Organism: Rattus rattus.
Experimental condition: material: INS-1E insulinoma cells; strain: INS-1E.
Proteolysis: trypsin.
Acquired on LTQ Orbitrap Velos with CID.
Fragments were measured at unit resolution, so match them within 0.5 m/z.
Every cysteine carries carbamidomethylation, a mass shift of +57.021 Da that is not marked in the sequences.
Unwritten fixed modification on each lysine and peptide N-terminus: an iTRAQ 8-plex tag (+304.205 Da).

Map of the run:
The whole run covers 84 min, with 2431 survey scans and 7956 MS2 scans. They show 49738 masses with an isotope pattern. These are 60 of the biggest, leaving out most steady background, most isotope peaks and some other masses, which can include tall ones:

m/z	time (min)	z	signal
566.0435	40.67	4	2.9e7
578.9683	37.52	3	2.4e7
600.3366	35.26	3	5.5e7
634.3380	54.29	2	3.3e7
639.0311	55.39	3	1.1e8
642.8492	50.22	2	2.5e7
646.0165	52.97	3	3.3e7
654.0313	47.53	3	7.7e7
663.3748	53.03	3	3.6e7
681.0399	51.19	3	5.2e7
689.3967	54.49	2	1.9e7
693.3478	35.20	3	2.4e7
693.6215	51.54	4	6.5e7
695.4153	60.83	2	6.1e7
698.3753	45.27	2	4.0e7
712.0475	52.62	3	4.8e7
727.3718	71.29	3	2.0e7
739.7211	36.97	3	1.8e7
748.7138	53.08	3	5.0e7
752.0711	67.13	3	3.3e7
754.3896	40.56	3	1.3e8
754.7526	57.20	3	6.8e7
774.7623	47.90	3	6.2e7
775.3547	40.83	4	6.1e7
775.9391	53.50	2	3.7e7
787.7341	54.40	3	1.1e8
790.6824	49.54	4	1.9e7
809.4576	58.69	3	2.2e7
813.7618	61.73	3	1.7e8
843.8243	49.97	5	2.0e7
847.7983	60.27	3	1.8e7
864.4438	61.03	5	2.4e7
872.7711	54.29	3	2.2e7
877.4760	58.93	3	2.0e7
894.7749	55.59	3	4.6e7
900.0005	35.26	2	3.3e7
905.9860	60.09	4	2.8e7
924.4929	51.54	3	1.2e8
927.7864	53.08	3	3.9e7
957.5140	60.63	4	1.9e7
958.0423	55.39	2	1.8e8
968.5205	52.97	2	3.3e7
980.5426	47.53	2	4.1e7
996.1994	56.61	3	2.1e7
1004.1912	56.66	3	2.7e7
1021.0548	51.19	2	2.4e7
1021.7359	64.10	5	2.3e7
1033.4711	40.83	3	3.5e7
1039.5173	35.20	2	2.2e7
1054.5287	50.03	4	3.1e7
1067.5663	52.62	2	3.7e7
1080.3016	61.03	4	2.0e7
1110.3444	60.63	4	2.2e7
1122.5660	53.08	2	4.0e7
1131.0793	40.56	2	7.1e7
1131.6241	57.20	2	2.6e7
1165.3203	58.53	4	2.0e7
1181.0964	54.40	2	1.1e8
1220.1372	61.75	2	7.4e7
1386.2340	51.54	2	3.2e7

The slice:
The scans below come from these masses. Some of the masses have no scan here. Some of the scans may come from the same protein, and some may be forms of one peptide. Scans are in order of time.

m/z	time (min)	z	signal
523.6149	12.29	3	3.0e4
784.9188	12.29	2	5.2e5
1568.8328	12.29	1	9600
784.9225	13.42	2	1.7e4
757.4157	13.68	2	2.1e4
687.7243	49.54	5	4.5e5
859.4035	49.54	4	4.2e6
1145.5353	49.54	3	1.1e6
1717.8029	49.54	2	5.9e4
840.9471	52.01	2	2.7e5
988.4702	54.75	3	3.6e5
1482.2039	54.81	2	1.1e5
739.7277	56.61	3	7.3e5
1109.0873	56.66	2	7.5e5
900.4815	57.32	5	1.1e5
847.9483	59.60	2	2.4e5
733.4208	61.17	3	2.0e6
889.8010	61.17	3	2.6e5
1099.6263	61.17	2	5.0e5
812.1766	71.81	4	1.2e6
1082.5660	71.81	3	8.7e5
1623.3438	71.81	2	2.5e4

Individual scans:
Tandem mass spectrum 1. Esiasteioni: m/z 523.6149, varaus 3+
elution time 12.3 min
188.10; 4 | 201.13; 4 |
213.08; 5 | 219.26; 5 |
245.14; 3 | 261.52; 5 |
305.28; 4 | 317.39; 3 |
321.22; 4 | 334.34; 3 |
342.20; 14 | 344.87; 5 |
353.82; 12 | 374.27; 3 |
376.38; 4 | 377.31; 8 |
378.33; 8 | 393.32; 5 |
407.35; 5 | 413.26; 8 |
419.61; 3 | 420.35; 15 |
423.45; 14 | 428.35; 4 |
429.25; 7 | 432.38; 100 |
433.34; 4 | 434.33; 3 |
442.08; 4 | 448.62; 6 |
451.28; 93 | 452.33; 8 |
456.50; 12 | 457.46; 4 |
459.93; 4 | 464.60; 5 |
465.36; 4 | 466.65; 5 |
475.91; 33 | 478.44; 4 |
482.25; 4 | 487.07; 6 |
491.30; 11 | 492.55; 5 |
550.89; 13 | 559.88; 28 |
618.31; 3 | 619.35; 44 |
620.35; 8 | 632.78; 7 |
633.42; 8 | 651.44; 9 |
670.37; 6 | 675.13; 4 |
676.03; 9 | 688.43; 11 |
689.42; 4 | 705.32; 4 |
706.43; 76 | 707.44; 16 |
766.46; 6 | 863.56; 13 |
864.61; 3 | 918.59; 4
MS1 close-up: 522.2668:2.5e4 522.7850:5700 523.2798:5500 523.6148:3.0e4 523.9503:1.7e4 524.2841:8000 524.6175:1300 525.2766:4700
Fragment matches: 451.28: y1, 651.44: y3, 766.46: y4, 863.56: y5, 432.38: y5++, 475.91: y6++, 420.35: b1, 491.30: b2, 619.35: b3, 706.43: b4, 353.82: b4++, 918.59: b6, 559.88: b8++, 633.42: y3-H2O, 423.45: y5-H2O++, 688.43: b4-H2O, 550.89: b8-H2O++, 452.33: y1 13C, 620.35: b3 13C, 707.44: b4 13C, 864.61: y5 13C
Candidate: DAQSPDEAK
Confidence in the match: near certain, 99%

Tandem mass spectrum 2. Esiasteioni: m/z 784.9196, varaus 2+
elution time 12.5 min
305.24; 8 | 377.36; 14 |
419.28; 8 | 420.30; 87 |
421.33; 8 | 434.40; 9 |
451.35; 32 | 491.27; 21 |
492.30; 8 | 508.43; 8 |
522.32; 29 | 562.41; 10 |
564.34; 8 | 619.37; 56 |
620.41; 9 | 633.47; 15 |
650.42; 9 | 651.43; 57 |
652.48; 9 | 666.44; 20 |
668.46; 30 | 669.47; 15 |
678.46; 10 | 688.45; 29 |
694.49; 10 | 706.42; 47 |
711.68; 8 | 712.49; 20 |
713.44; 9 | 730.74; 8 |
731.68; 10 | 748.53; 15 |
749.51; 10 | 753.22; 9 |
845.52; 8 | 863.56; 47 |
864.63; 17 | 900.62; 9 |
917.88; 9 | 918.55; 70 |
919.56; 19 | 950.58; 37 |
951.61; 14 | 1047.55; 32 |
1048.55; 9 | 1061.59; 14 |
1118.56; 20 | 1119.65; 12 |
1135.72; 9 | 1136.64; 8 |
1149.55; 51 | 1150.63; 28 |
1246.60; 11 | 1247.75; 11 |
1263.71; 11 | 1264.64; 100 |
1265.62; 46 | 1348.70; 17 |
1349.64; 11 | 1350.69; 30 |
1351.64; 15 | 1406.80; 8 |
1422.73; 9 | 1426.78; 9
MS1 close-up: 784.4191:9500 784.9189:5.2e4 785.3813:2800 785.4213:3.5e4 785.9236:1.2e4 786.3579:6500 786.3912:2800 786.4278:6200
The same neutral mass as scan 1, at another charge and at about the same time. Recurring here: scan 1's b1, b2, b3, b4, b6, y1, y3 and y5.
Fragment matches: 451.35: y1, 522.32: y2, 651.43: y3, 863.56: y5, 950.58: y6, 1149.55: y8, 420.30: b1, 491.27: b2, 619.37: b3, 706.42: b4, 918.55: b6, 1047.55: b7, 1118.56: b8, 434.40: y1-NH3, 633.47: y3-H2O, 845.52: y5-H2O, 1061.59: y7-NH3, 688.45: b4-H2O, 678.46: a4, 421.33: b1 13C, 492.30: b2 13C, 620.41: b3 13C, 652.48: y3 13C, 864.63: y5 13C, 919.56: b6 13C, 951.61: y6 13C, 1048.55: b7 13C, 1119.65: b8 13C, 1150.63: y8 13C
Candidate: DAQSPDEAK
Confidence in the match: near certain, 99%

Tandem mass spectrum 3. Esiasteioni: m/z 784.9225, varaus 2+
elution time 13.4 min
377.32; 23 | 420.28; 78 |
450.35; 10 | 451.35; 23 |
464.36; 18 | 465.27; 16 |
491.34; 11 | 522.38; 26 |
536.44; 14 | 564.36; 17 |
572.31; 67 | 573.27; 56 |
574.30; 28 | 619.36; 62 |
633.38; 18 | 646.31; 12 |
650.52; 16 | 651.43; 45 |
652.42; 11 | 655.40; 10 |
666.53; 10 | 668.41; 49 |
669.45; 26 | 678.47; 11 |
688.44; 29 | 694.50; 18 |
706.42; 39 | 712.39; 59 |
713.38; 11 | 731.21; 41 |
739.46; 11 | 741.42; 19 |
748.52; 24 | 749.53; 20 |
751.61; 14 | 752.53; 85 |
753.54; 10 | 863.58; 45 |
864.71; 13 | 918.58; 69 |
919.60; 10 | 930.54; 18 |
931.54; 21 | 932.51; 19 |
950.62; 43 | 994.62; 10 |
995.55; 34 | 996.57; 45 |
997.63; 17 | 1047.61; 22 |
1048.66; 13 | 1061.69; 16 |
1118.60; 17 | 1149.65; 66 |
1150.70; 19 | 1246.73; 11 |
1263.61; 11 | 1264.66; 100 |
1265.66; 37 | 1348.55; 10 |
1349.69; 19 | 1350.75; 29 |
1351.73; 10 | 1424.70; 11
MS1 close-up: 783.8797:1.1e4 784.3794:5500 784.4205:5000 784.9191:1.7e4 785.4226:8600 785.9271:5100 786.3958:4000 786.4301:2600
Same precursor as scan 2. The peaks in common include scan 2's b7, b8, y1, y2, y3, y5, y6 and y8.
Fragment matches: 451.35: y1, 522.38: y2, 651.43: y3, 863.58: y5, 950.62: y6, 1149.65: y8, 420.28: b1, 491.34: b2, 619.36: b3, 706.42: b4, 918.58: b6, 1047.61: b7, 1118.60: b8, 633.38: y3-H2O, 688.44: b4-H2O, 652.42: y3 13C, 864.71: y5 13C, 919.60: b6 13C, 1048.66: b7 13C, 1150.70: y8 13C
Candidate: DAQSPDEAK
Confidence in the match: near certain, 99%

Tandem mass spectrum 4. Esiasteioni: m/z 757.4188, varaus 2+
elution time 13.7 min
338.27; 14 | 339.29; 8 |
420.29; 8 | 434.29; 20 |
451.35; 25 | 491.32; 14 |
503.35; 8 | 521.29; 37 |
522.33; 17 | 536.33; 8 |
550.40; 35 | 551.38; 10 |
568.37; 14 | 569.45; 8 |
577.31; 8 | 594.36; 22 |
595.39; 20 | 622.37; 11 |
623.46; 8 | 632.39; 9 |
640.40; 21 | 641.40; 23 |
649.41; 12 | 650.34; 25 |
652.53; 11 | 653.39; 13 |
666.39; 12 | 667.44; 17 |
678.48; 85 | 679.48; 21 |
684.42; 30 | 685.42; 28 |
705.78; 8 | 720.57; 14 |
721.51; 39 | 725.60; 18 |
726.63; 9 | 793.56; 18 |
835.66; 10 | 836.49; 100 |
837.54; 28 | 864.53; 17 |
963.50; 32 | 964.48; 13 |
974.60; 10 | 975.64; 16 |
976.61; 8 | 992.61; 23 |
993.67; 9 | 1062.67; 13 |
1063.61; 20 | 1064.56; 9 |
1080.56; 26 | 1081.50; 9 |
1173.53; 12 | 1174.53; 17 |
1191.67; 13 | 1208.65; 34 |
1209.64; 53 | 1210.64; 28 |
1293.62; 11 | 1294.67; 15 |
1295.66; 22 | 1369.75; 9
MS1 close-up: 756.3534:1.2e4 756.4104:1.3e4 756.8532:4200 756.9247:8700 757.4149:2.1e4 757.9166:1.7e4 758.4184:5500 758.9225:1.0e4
Fragment matches: 451.35: y1, 678.48: y4, 793.56: y5, 864.53: y6, 1080.56: y8, 434.29: b1, 521.29: b2, 650.34: b3, 721.51: b4, 836.49: b5, 992.61: b7, 503.35: b2-H2O, 632.39: b3-H2O, 974.60: b7-H2O, 622.37: a3, 1063.61: b8 or y8-NH3, 679.48: y4 13C, 837.54: b5 13C, 1081.50: y8 13C
Candidate: ESEAN(deam)GVAK
Confidence in the match: near certain, 98%

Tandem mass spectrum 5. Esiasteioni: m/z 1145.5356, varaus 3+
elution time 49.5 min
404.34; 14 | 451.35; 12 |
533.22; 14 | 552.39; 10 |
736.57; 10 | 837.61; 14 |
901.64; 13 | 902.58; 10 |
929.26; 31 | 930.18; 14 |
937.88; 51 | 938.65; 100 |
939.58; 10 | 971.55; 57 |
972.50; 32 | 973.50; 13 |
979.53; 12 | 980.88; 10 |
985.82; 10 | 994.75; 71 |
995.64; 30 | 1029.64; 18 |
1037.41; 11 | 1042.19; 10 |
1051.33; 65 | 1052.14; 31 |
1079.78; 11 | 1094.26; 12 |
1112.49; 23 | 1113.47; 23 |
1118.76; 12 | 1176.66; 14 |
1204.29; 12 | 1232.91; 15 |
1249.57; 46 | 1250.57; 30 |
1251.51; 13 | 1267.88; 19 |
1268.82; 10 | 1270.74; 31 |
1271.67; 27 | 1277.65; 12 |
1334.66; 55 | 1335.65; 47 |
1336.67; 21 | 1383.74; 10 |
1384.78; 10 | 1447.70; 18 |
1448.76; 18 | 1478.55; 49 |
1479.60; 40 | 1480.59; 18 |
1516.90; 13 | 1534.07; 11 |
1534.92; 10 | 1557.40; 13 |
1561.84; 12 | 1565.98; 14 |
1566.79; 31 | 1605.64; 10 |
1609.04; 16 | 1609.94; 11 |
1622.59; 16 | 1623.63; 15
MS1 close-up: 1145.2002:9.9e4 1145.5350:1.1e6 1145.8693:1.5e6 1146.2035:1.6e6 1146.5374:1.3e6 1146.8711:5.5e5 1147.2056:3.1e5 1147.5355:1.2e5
Fragment matches: 451.35: y1, 552.39: y2, 901.64: y5, 1029.64: y6, 1176.66: y7, 1277.65: y8, 1334.66: y9, 1447.70: y10, 1232.91: y19++, 404.34: b1, 533.22: b2, 971.55: b5, 1249.57: b7, 1478.55: b9, 1622.59: b11, 937.88: b13++, 994.75: b14++, 1051.33: b15++, 1079.78: b16++, 1267.88: b19++, 1605.64: b11-NH3, 1042.19: b15-H2O++, 972.50: b5 13C, 1250.57: b7 13C, 1335.65: y9 13C, 1448.76: y10 13C, 1479.60: b9 13C, 1623.63: b11 13C
Candidate: VECYDYDNDGSHDLIGTFQTTM(ox)TK
Confidence in the match: near certain, 99%

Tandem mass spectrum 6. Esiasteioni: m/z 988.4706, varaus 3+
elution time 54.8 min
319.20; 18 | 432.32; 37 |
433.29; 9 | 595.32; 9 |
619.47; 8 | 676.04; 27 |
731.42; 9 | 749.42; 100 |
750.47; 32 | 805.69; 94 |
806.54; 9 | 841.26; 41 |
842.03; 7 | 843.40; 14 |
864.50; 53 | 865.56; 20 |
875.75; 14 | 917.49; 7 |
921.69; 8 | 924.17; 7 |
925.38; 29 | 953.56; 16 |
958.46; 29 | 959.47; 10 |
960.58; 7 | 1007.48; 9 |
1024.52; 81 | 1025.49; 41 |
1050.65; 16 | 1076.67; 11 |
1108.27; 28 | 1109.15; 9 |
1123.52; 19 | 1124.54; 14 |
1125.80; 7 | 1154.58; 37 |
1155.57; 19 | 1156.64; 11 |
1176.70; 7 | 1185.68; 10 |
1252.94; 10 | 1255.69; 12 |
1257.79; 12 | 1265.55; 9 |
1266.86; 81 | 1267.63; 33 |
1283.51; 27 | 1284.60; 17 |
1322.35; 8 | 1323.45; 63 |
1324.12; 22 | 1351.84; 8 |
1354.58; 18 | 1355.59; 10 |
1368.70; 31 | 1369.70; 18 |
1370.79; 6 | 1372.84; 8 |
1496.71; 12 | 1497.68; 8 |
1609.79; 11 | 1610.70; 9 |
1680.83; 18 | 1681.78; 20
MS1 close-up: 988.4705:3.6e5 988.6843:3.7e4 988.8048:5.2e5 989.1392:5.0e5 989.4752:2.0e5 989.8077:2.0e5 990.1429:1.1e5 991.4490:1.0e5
Fragment matches: 319.20: y3, 432.32: y4, 595.32: y5, 749.42: y7, 864.50: y8, 1024.52: y9, 1123.52: y10, 1283.51: y11, 1354.58: y12, 843.40: b4, 958.46: b5, 1154.58: b7, 1255.69: b8, 1368.70: b9, 1496.71: b10, 1609.79: b11, 805.69: b11++, 1680.83: b12, 841.26: b12++, 1050.65: b15++, 1108.27: b16++, 1266.86: b19++, 1323.45: b20++, 1351.84: b21++, 731.42: y7-H2O, 1007.48: y9-NH3, 1265.55: y11-H2O, 1257.79: b19-H2O++, 433.29: y4 13C, 750.47: y7 13C, 865.56: y8 13C, 959.47: b5 13C, 1025.49: y9 13C, 1124.54: y10 13C, 1155.57: b7 13C, 1284.60: y11 13C, 1355.59: y12 13C, 1369.70: b9 13C, 1497.68: b10 13C, 1610.70: b11 13C, 1681.78: b12 13C
Candidate: SCYQDPVTLQLACVCDPGYIGSR
Confidence in the match: near certain, 99%

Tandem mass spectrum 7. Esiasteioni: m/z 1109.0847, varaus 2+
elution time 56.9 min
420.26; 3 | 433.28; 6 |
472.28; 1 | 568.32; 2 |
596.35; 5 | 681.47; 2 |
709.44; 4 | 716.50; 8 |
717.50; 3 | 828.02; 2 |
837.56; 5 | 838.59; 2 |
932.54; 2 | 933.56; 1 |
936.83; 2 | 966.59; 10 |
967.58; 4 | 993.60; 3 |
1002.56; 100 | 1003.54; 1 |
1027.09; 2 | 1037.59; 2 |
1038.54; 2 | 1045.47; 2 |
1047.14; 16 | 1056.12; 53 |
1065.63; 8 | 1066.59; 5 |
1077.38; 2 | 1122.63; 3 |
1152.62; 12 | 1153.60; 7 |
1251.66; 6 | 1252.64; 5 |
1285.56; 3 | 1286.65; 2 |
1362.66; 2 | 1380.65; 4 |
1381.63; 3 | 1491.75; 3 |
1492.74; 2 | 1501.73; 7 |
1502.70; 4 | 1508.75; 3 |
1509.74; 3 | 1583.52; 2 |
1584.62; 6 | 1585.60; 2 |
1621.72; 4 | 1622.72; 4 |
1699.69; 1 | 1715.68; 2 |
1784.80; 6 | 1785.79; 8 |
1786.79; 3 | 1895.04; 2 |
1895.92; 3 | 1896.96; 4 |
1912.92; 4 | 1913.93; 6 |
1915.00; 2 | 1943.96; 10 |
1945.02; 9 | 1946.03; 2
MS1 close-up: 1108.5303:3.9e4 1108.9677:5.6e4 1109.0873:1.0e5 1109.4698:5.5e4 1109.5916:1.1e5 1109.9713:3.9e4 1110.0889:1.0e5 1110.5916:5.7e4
Fragment matches: 716.50: y6, 932.54: y8, 1152.62: y10, 1251.66: y11, 1380.65: y12, 1508.75: y13, 1621.72: y14, 1784.80: y15, 433.28: b1, 596.35: b2, 709.44: b3, 837.56: b4, 966.59: b5, 1065.63: b6, 1122.63: b7, 1285.56: b8, 1501.73: b10, 1943.96: b14, 1362.66: y12-H2O, 1491.75: y13-NH3, 568.32: a2, 681.47: a3, 717.50: y6 13C, 838.59: b4 13C, 933.56: y8 13C, 967.58: b5 13C, 1066.59: b6 13C, 1153.60: y10 13C, 1252.64: y11 13C, 1286.65: b8 13C, 1381.63: y12 13C, 1492.74: y13-NH3 13C, 1502.70: b10 13C, 1509.74: y13 13C, 1622.72: y14 13C, 1945.02: b14 13C
Candidate: QYLQEVGYTDTILDVR
Confidence in the match: near certain, 99%

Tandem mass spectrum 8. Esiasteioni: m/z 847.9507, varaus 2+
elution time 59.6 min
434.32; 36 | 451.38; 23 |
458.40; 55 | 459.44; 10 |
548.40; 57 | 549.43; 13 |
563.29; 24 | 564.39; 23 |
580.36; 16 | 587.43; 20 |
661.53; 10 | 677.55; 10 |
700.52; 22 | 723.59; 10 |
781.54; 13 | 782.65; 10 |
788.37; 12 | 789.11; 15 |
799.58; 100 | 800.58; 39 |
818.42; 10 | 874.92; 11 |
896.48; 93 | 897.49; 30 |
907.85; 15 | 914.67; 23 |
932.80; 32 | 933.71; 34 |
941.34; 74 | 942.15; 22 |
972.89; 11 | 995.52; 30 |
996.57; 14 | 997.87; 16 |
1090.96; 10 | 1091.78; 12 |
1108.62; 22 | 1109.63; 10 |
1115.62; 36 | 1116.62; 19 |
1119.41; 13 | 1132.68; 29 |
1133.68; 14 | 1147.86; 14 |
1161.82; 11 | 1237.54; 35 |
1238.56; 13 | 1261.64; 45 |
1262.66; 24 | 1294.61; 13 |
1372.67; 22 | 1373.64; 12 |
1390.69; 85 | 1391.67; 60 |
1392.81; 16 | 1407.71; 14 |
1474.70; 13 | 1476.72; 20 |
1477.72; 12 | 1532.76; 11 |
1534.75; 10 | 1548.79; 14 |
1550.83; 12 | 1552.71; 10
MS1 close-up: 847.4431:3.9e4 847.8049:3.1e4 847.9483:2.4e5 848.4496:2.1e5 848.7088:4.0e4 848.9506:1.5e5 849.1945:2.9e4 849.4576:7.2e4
Fragment matches: 458.40: y4, 587.43: y5, 700.52: y6, 799.58: y7, 914.67: y8, 1132.68: y9, 1261.64: y10, 434.32: b1, 563.29: b2, 896.48: b4, 995.52: b5, 1108.62: b6, 1237.54: b7, 1294.61: b8, 1407.71: b9, 1115.62: y9-NH3, 781.54: b3 or y7-H2O, 459.44: y4 13C, 800.58: y7 13C, 897.49: b4 13C, 996.57: b5 13C, 1109.63: b6 13C, 1116.62: y9-NH3 13C, 1133.68: y9 13C, 1238.56: b7 13C, 1262.66: y10 13C
Candidate: EEW(diox)DVIEGLIR
Confidence in the match: very likely, 90%

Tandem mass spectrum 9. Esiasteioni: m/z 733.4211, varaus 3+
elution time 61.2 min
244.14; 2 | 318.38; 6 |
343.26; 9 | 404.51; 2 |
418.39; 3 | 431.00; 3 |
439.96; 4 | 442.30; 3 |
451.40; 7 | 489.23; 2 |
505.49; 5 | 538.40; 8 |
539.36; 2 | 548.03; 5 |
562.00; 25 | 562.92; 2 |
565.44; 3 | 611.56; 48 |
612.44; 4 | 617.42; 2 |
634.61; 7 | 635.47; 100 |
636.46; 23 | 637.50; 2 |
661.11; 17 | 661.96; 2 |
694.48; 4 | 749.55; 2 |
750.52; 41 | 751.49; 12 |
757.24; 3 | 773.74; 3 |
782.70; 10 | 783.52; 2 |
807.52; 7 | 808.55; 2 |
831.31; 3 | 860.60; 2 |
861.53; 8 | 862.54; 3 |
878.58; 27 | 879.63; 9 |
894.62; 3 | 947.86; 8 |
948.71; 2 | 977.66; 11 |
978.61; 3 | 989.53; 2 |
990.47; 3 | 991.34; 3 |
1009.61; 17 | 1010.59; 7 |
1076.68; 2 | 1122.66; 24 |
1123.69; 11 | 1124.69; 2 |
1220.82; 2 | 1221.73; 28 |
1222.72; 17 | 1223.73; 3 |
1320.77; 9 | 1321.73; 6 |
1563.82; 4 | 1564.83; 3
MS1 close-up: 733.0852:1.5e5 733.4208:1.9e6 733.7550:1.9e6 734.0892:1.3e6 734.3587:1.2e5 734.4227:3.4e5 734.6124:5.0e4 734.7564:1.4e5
Fragment matches: 451.40: y1, 538.40: y2, 635.47: y3, 318.38: y3++, 750.52: y4, 878.58: y5, 439.96: y5++, 977.66: y6, 1076.68: y7, 418.39: b1, 565.44: b2, 694.48: b3, 807.52: b4, 894.62: b5, 1009.61: b6, 1122.66: b7, 562.00: b7++, 1221.73: b8, 611.56: b8++, 1320.77: b9, 661.11: b9++, 1563.82: b11, 782.70: b11++, 617.42: y3-H2O, 861.53: y5-NH3, 539.36: y2 13C, 636.46: y3 13C, 751.49: y4 13C, 808.55: b4 13C, 862.54: y5-NH3 13C, 879.63: y5 13C, 978.61: y6 13C, 1010.59: b6 13C, 1123.69: b7 13C, 1222.72: b8 13C, 1321.73: b9 13C, 1564.83: b11 13C
Candidate: LFEISDIVVQDPSK
Confidence in the match: near certain, 99%

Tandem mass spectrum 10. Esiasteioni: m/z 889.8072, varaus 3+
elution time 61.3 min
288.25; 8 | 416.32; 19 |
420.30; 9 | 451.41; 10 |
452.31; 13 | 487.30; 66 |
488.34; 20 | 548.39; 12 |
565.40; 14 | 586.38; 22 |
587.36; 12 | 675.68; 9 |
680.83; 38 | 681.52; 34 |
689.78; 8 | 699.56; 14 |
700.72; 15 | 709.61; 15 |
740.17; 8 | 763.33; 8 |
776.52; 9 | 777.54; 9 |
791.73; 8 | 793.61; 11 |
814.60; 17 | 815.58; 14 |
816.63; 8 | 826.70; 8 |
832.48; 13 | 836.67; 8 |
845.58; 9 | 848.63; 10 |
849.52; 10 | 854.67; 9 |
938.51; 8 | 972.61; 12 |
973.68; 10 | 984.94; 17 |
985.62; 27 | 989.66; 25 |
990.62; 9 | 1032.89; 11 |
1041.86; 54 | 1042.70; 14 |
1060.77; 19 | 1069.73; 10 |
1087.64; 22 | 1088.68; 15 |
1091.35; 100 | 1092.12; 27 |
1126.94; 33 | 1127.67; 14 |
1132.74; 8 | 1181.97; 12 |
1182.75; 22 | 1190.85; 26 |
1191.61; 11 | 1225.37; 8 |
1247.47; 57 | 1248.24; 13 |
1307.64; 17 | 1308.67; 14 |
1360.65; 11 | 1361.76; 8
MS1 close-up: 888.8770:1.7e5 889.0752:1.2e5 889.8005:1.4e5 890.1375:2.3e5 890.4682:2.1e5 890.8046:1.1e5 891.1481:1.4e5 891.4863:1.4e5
Fragment matches: 288.25: y2, 416.32: y3, 487.30: y4, 586.38: y5, 699.56: y6, 814.60: y7, 972.61: y9, 1087.64: y10, 1307.64: y12, 689.78: y13++, 452.31: b1, 565.40: b2, 989.66: b6, 1060.77: b7, 709.61: b11++, 848.63: b13++, 984.94: b16++, 1041.86: b17++, 1091.35: b18++, 1126.94: b19++, 1190.85: b20++, 1247.47: b21++, 681.52: y6-H2O, 680.83: y13-H2O++ or b10++, 488.34: y4 13C, 990.62: b6 13C, 1088.68: y10 13C, 1308.67: y12 13C
Candidate: M(ox)LPTIIADNAGYDSADLVAQLR
Confidence in the match: very likely, 90%

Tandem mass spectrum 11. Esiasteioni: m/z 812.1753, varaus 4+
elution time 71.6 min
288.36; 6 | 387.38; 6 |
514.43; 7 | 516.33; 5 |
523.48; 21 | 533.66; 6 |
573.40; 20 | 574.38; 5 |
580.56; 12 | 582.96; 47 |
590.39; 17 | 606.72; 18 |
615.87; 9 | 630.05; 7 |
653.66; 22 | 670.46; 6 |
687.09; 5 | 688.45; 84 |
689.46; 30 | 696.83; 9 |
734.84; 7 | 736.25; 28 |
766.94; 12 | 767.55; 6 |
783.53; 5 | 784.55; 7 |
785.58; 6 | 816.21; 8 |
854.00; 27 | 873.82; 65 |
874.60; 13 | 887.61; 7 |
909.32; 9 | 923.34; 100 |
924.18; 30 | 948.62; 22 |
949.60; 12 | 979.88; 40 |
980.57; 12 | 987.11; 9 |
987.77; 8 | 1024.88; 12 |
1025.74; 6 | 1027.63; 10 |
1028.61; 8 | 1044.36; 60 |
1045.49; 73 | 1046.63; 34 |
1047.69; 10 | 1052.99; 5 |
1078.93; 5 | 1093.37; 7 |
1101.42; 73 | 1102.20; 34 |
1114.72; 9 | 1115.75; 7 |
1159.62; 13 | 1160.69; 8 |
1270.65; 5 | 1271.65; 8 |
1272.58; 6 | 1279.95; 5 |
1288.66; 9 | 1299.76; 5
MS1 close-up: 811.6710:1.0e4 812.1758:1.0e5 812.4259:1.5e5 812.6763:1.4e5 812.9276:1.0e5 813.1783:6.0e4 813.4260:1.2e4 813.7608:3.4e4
Fragment matches: 288.36: y2, 387.38: y3, 516.33: y4, 573.40: y5, 688.45: y6, 948.62: y8, 1045.49: y9, 523.48: y9++, 1159.62: y10, 580.56: y10++, 1288.66: y11, 854.00: y22+++, 590.39: b3, 887.61: b6, 630.05: b9++, 736.25: b11++, 873.82: b13++, 923.34: b14++, 979.88: b15++, 1044.36: b16++, 1101.42: b17++, 1279.95: b20++, 783.53: y7-H2O, 784.55: y7-NH3, 1027.63: y9-H2O, 574.38: y5 13C, 689.46: y6 13C, 949.60: y8 13C, 1046.63: y9 13C, 1160.69: y10 13C
Candidate: LGDPAEYAHLVQM(ox)VIENPFLN(deam)GEVIR
Confidence in the match: very likely, 90%

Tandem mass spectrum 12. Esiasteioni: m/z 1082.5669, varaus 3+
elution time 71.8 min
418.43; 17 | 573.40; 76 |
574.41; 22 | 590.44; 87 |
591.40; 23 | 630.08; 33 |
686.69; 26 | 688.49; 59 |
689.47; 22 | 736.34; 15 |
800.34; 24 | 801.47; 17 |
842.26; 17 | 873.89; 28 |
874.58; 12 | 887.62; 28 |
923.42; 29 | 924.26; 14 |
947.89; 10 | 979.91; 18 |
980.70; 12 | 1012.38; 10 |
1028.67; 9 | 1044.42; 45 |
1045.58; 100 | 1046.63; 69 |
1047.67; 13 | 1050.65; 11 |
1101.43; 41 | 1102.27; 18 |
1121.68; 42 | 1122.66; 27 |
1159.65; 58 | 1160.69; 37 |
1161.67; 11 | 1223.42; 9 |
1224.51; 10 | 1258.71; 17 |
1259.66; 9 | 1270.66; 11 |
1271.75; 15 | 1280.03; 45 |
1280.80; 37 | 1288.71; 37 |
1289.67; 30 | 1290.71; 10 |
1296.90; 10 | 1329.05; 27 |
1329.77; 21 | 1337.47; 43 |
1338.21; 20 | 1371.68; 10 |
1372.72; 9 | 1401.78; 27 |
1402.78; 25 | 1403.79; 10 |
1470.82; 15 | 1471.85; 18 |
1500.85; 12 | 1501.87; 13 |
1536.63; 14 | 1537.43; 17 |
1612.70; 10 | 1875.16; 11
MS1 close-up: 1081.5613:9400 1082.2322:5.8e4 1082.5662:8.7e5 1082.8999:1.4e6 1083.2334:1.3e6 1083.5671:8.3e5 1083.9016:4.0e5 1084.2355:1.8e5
Same neutral mass as scan 11, at another charge and at about the same time. Shared peaks include scan 11's b15++, b16++, b17++, y5, y6, y9, y10 and y11.
Fragment matches: 573.40: y5, 688.49: y6, 801.47: y7, 1045.58: y9, 1159.65: y10, 1288.71: y11, 1401.78: y12, 1500.85: y13, 1875.16: y16, 418.43: b1, 590.44: b3, 887.62: b6, 1050.65: b7, 1121.68: b8, 1258.71: b9, 630.08: b9++, 1371.68: b10, 686.69: b10++, 1470.82: b11, 873.89: b13++, 923.42: b14++, 979.91: b15++, 1044.42: b16++, 1101.43: b17++, 1223.42: b19++, 1337.47: b21++, 1536.63: b25++, 1028.67: y9-NH3, 1270.66: y11-H2O or b20-H2O++, 1280.03: b20++ or y22++, 574.41: y5 13C, 591.40: b3 13C, 689.47: y6 13C, 1046.63: y9 13C, 1122.66: b8 13C, 1160.69: y10 13C, 1259.66: b9 13C, 1289.67: y11 13C, 1372.72: b10 13C, 1402.78: y12 13C, 1501.87: y13 13C
Candidate: LGDPAEYAHLVQM(ox)VIENPFLN(deam)GEVIR
Confidence in the match: near certain, 98%

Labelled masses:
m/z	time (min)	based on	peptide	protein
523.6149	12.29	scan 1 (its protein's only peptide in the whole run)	DAQSPDEAK	Pds5a (rests on one peptide)
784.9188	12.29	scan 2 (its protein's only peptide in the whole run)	DAQSPDEAK	Pds5a (rests on one peptide)
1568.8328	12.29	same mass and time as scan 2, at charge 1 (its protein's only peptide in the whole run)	DAQSPDEAK	Pds5a (rests on one peptide)
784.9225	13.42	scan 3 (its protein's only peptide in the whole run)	DAQSPDEAK	Pds5a (rests on one peptide)
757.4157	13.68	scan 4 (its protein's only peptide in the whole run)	ESEAN(deam)GVAK	Stat1 (rests on one peptide)
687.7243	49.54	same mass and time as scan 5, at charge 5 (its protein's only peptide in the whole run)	VECYDYDNDGSHDLIGTFQTTM(ox)TK	Cpne3 (rests on one peptide)
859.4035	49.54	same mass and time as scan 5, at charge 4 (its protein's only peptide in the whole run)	VECYDYDNDGSHDLIGTFQTTM(ox)TK	Cpne3 (rests on one peptide)
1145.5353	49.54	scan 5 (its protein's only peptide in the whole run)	VECYDYDNDGSHDLIGTFQTTM(ox)TK	Cpne3 (rests on one peptide)
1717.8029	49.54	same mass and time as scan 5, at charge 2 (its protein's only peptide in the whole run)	VECYDYDNDGSHDLIGTFQTTM(ox)TK	Cpne3 (rests on one peptide)
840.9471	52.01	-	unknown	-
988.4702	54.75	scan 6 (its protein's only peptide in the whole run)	SCYQDPVTLQLACVCDPGYIGSR	Lamb1 (rests on one peptide)
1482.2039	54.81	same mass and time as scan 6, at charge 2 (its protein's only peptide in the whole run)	SCYQDPVTLQLACVCDPGYIGSR	Lamb1 (rests on one peptide)
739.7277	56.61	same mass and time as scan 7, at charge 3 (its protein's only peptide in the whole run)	QYLQEVGYTDTILDVR	Strn3 (rests on one peptide)
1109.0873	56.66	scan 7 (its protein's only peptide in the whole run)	QYLQEVGYTDTILDVR	Strn3 (rests on one peptide)
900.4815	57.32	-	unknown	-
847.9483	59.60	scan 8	EEW(diox)DVIEGLIR	Decr1
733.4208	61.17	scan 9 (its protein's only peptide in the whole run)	LFEISDIVVQDPSK	Farsb (rests on one peptide)
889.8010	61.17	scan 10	M(ox)LPTIIADNAGYDSADLVAQLR	Cct2
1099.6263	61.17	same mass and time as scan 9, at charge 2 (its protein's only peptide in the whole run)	LFEISDIVVQDPSK	Farsb (rests on one peptide)
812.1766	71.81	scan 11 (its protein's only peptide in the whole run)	LGDPAEYAHLVQM(ox)VIENPFLN(deam)GEVIR	Hsd17b10 (rests on one peptide)
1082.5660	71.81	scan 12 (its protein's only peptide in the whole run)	LGDPAEYAHLVQM(ox)VIENPFLN(deam)GEVIR	Hsd17b10 (rests on one peptide)
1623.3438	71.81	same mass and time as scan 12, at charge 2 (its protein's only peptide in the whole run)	LGDPAEYAHLVQM(ox)VIENPFLN(deam)GEVIR	Hsd17b10 (rests on one peptide)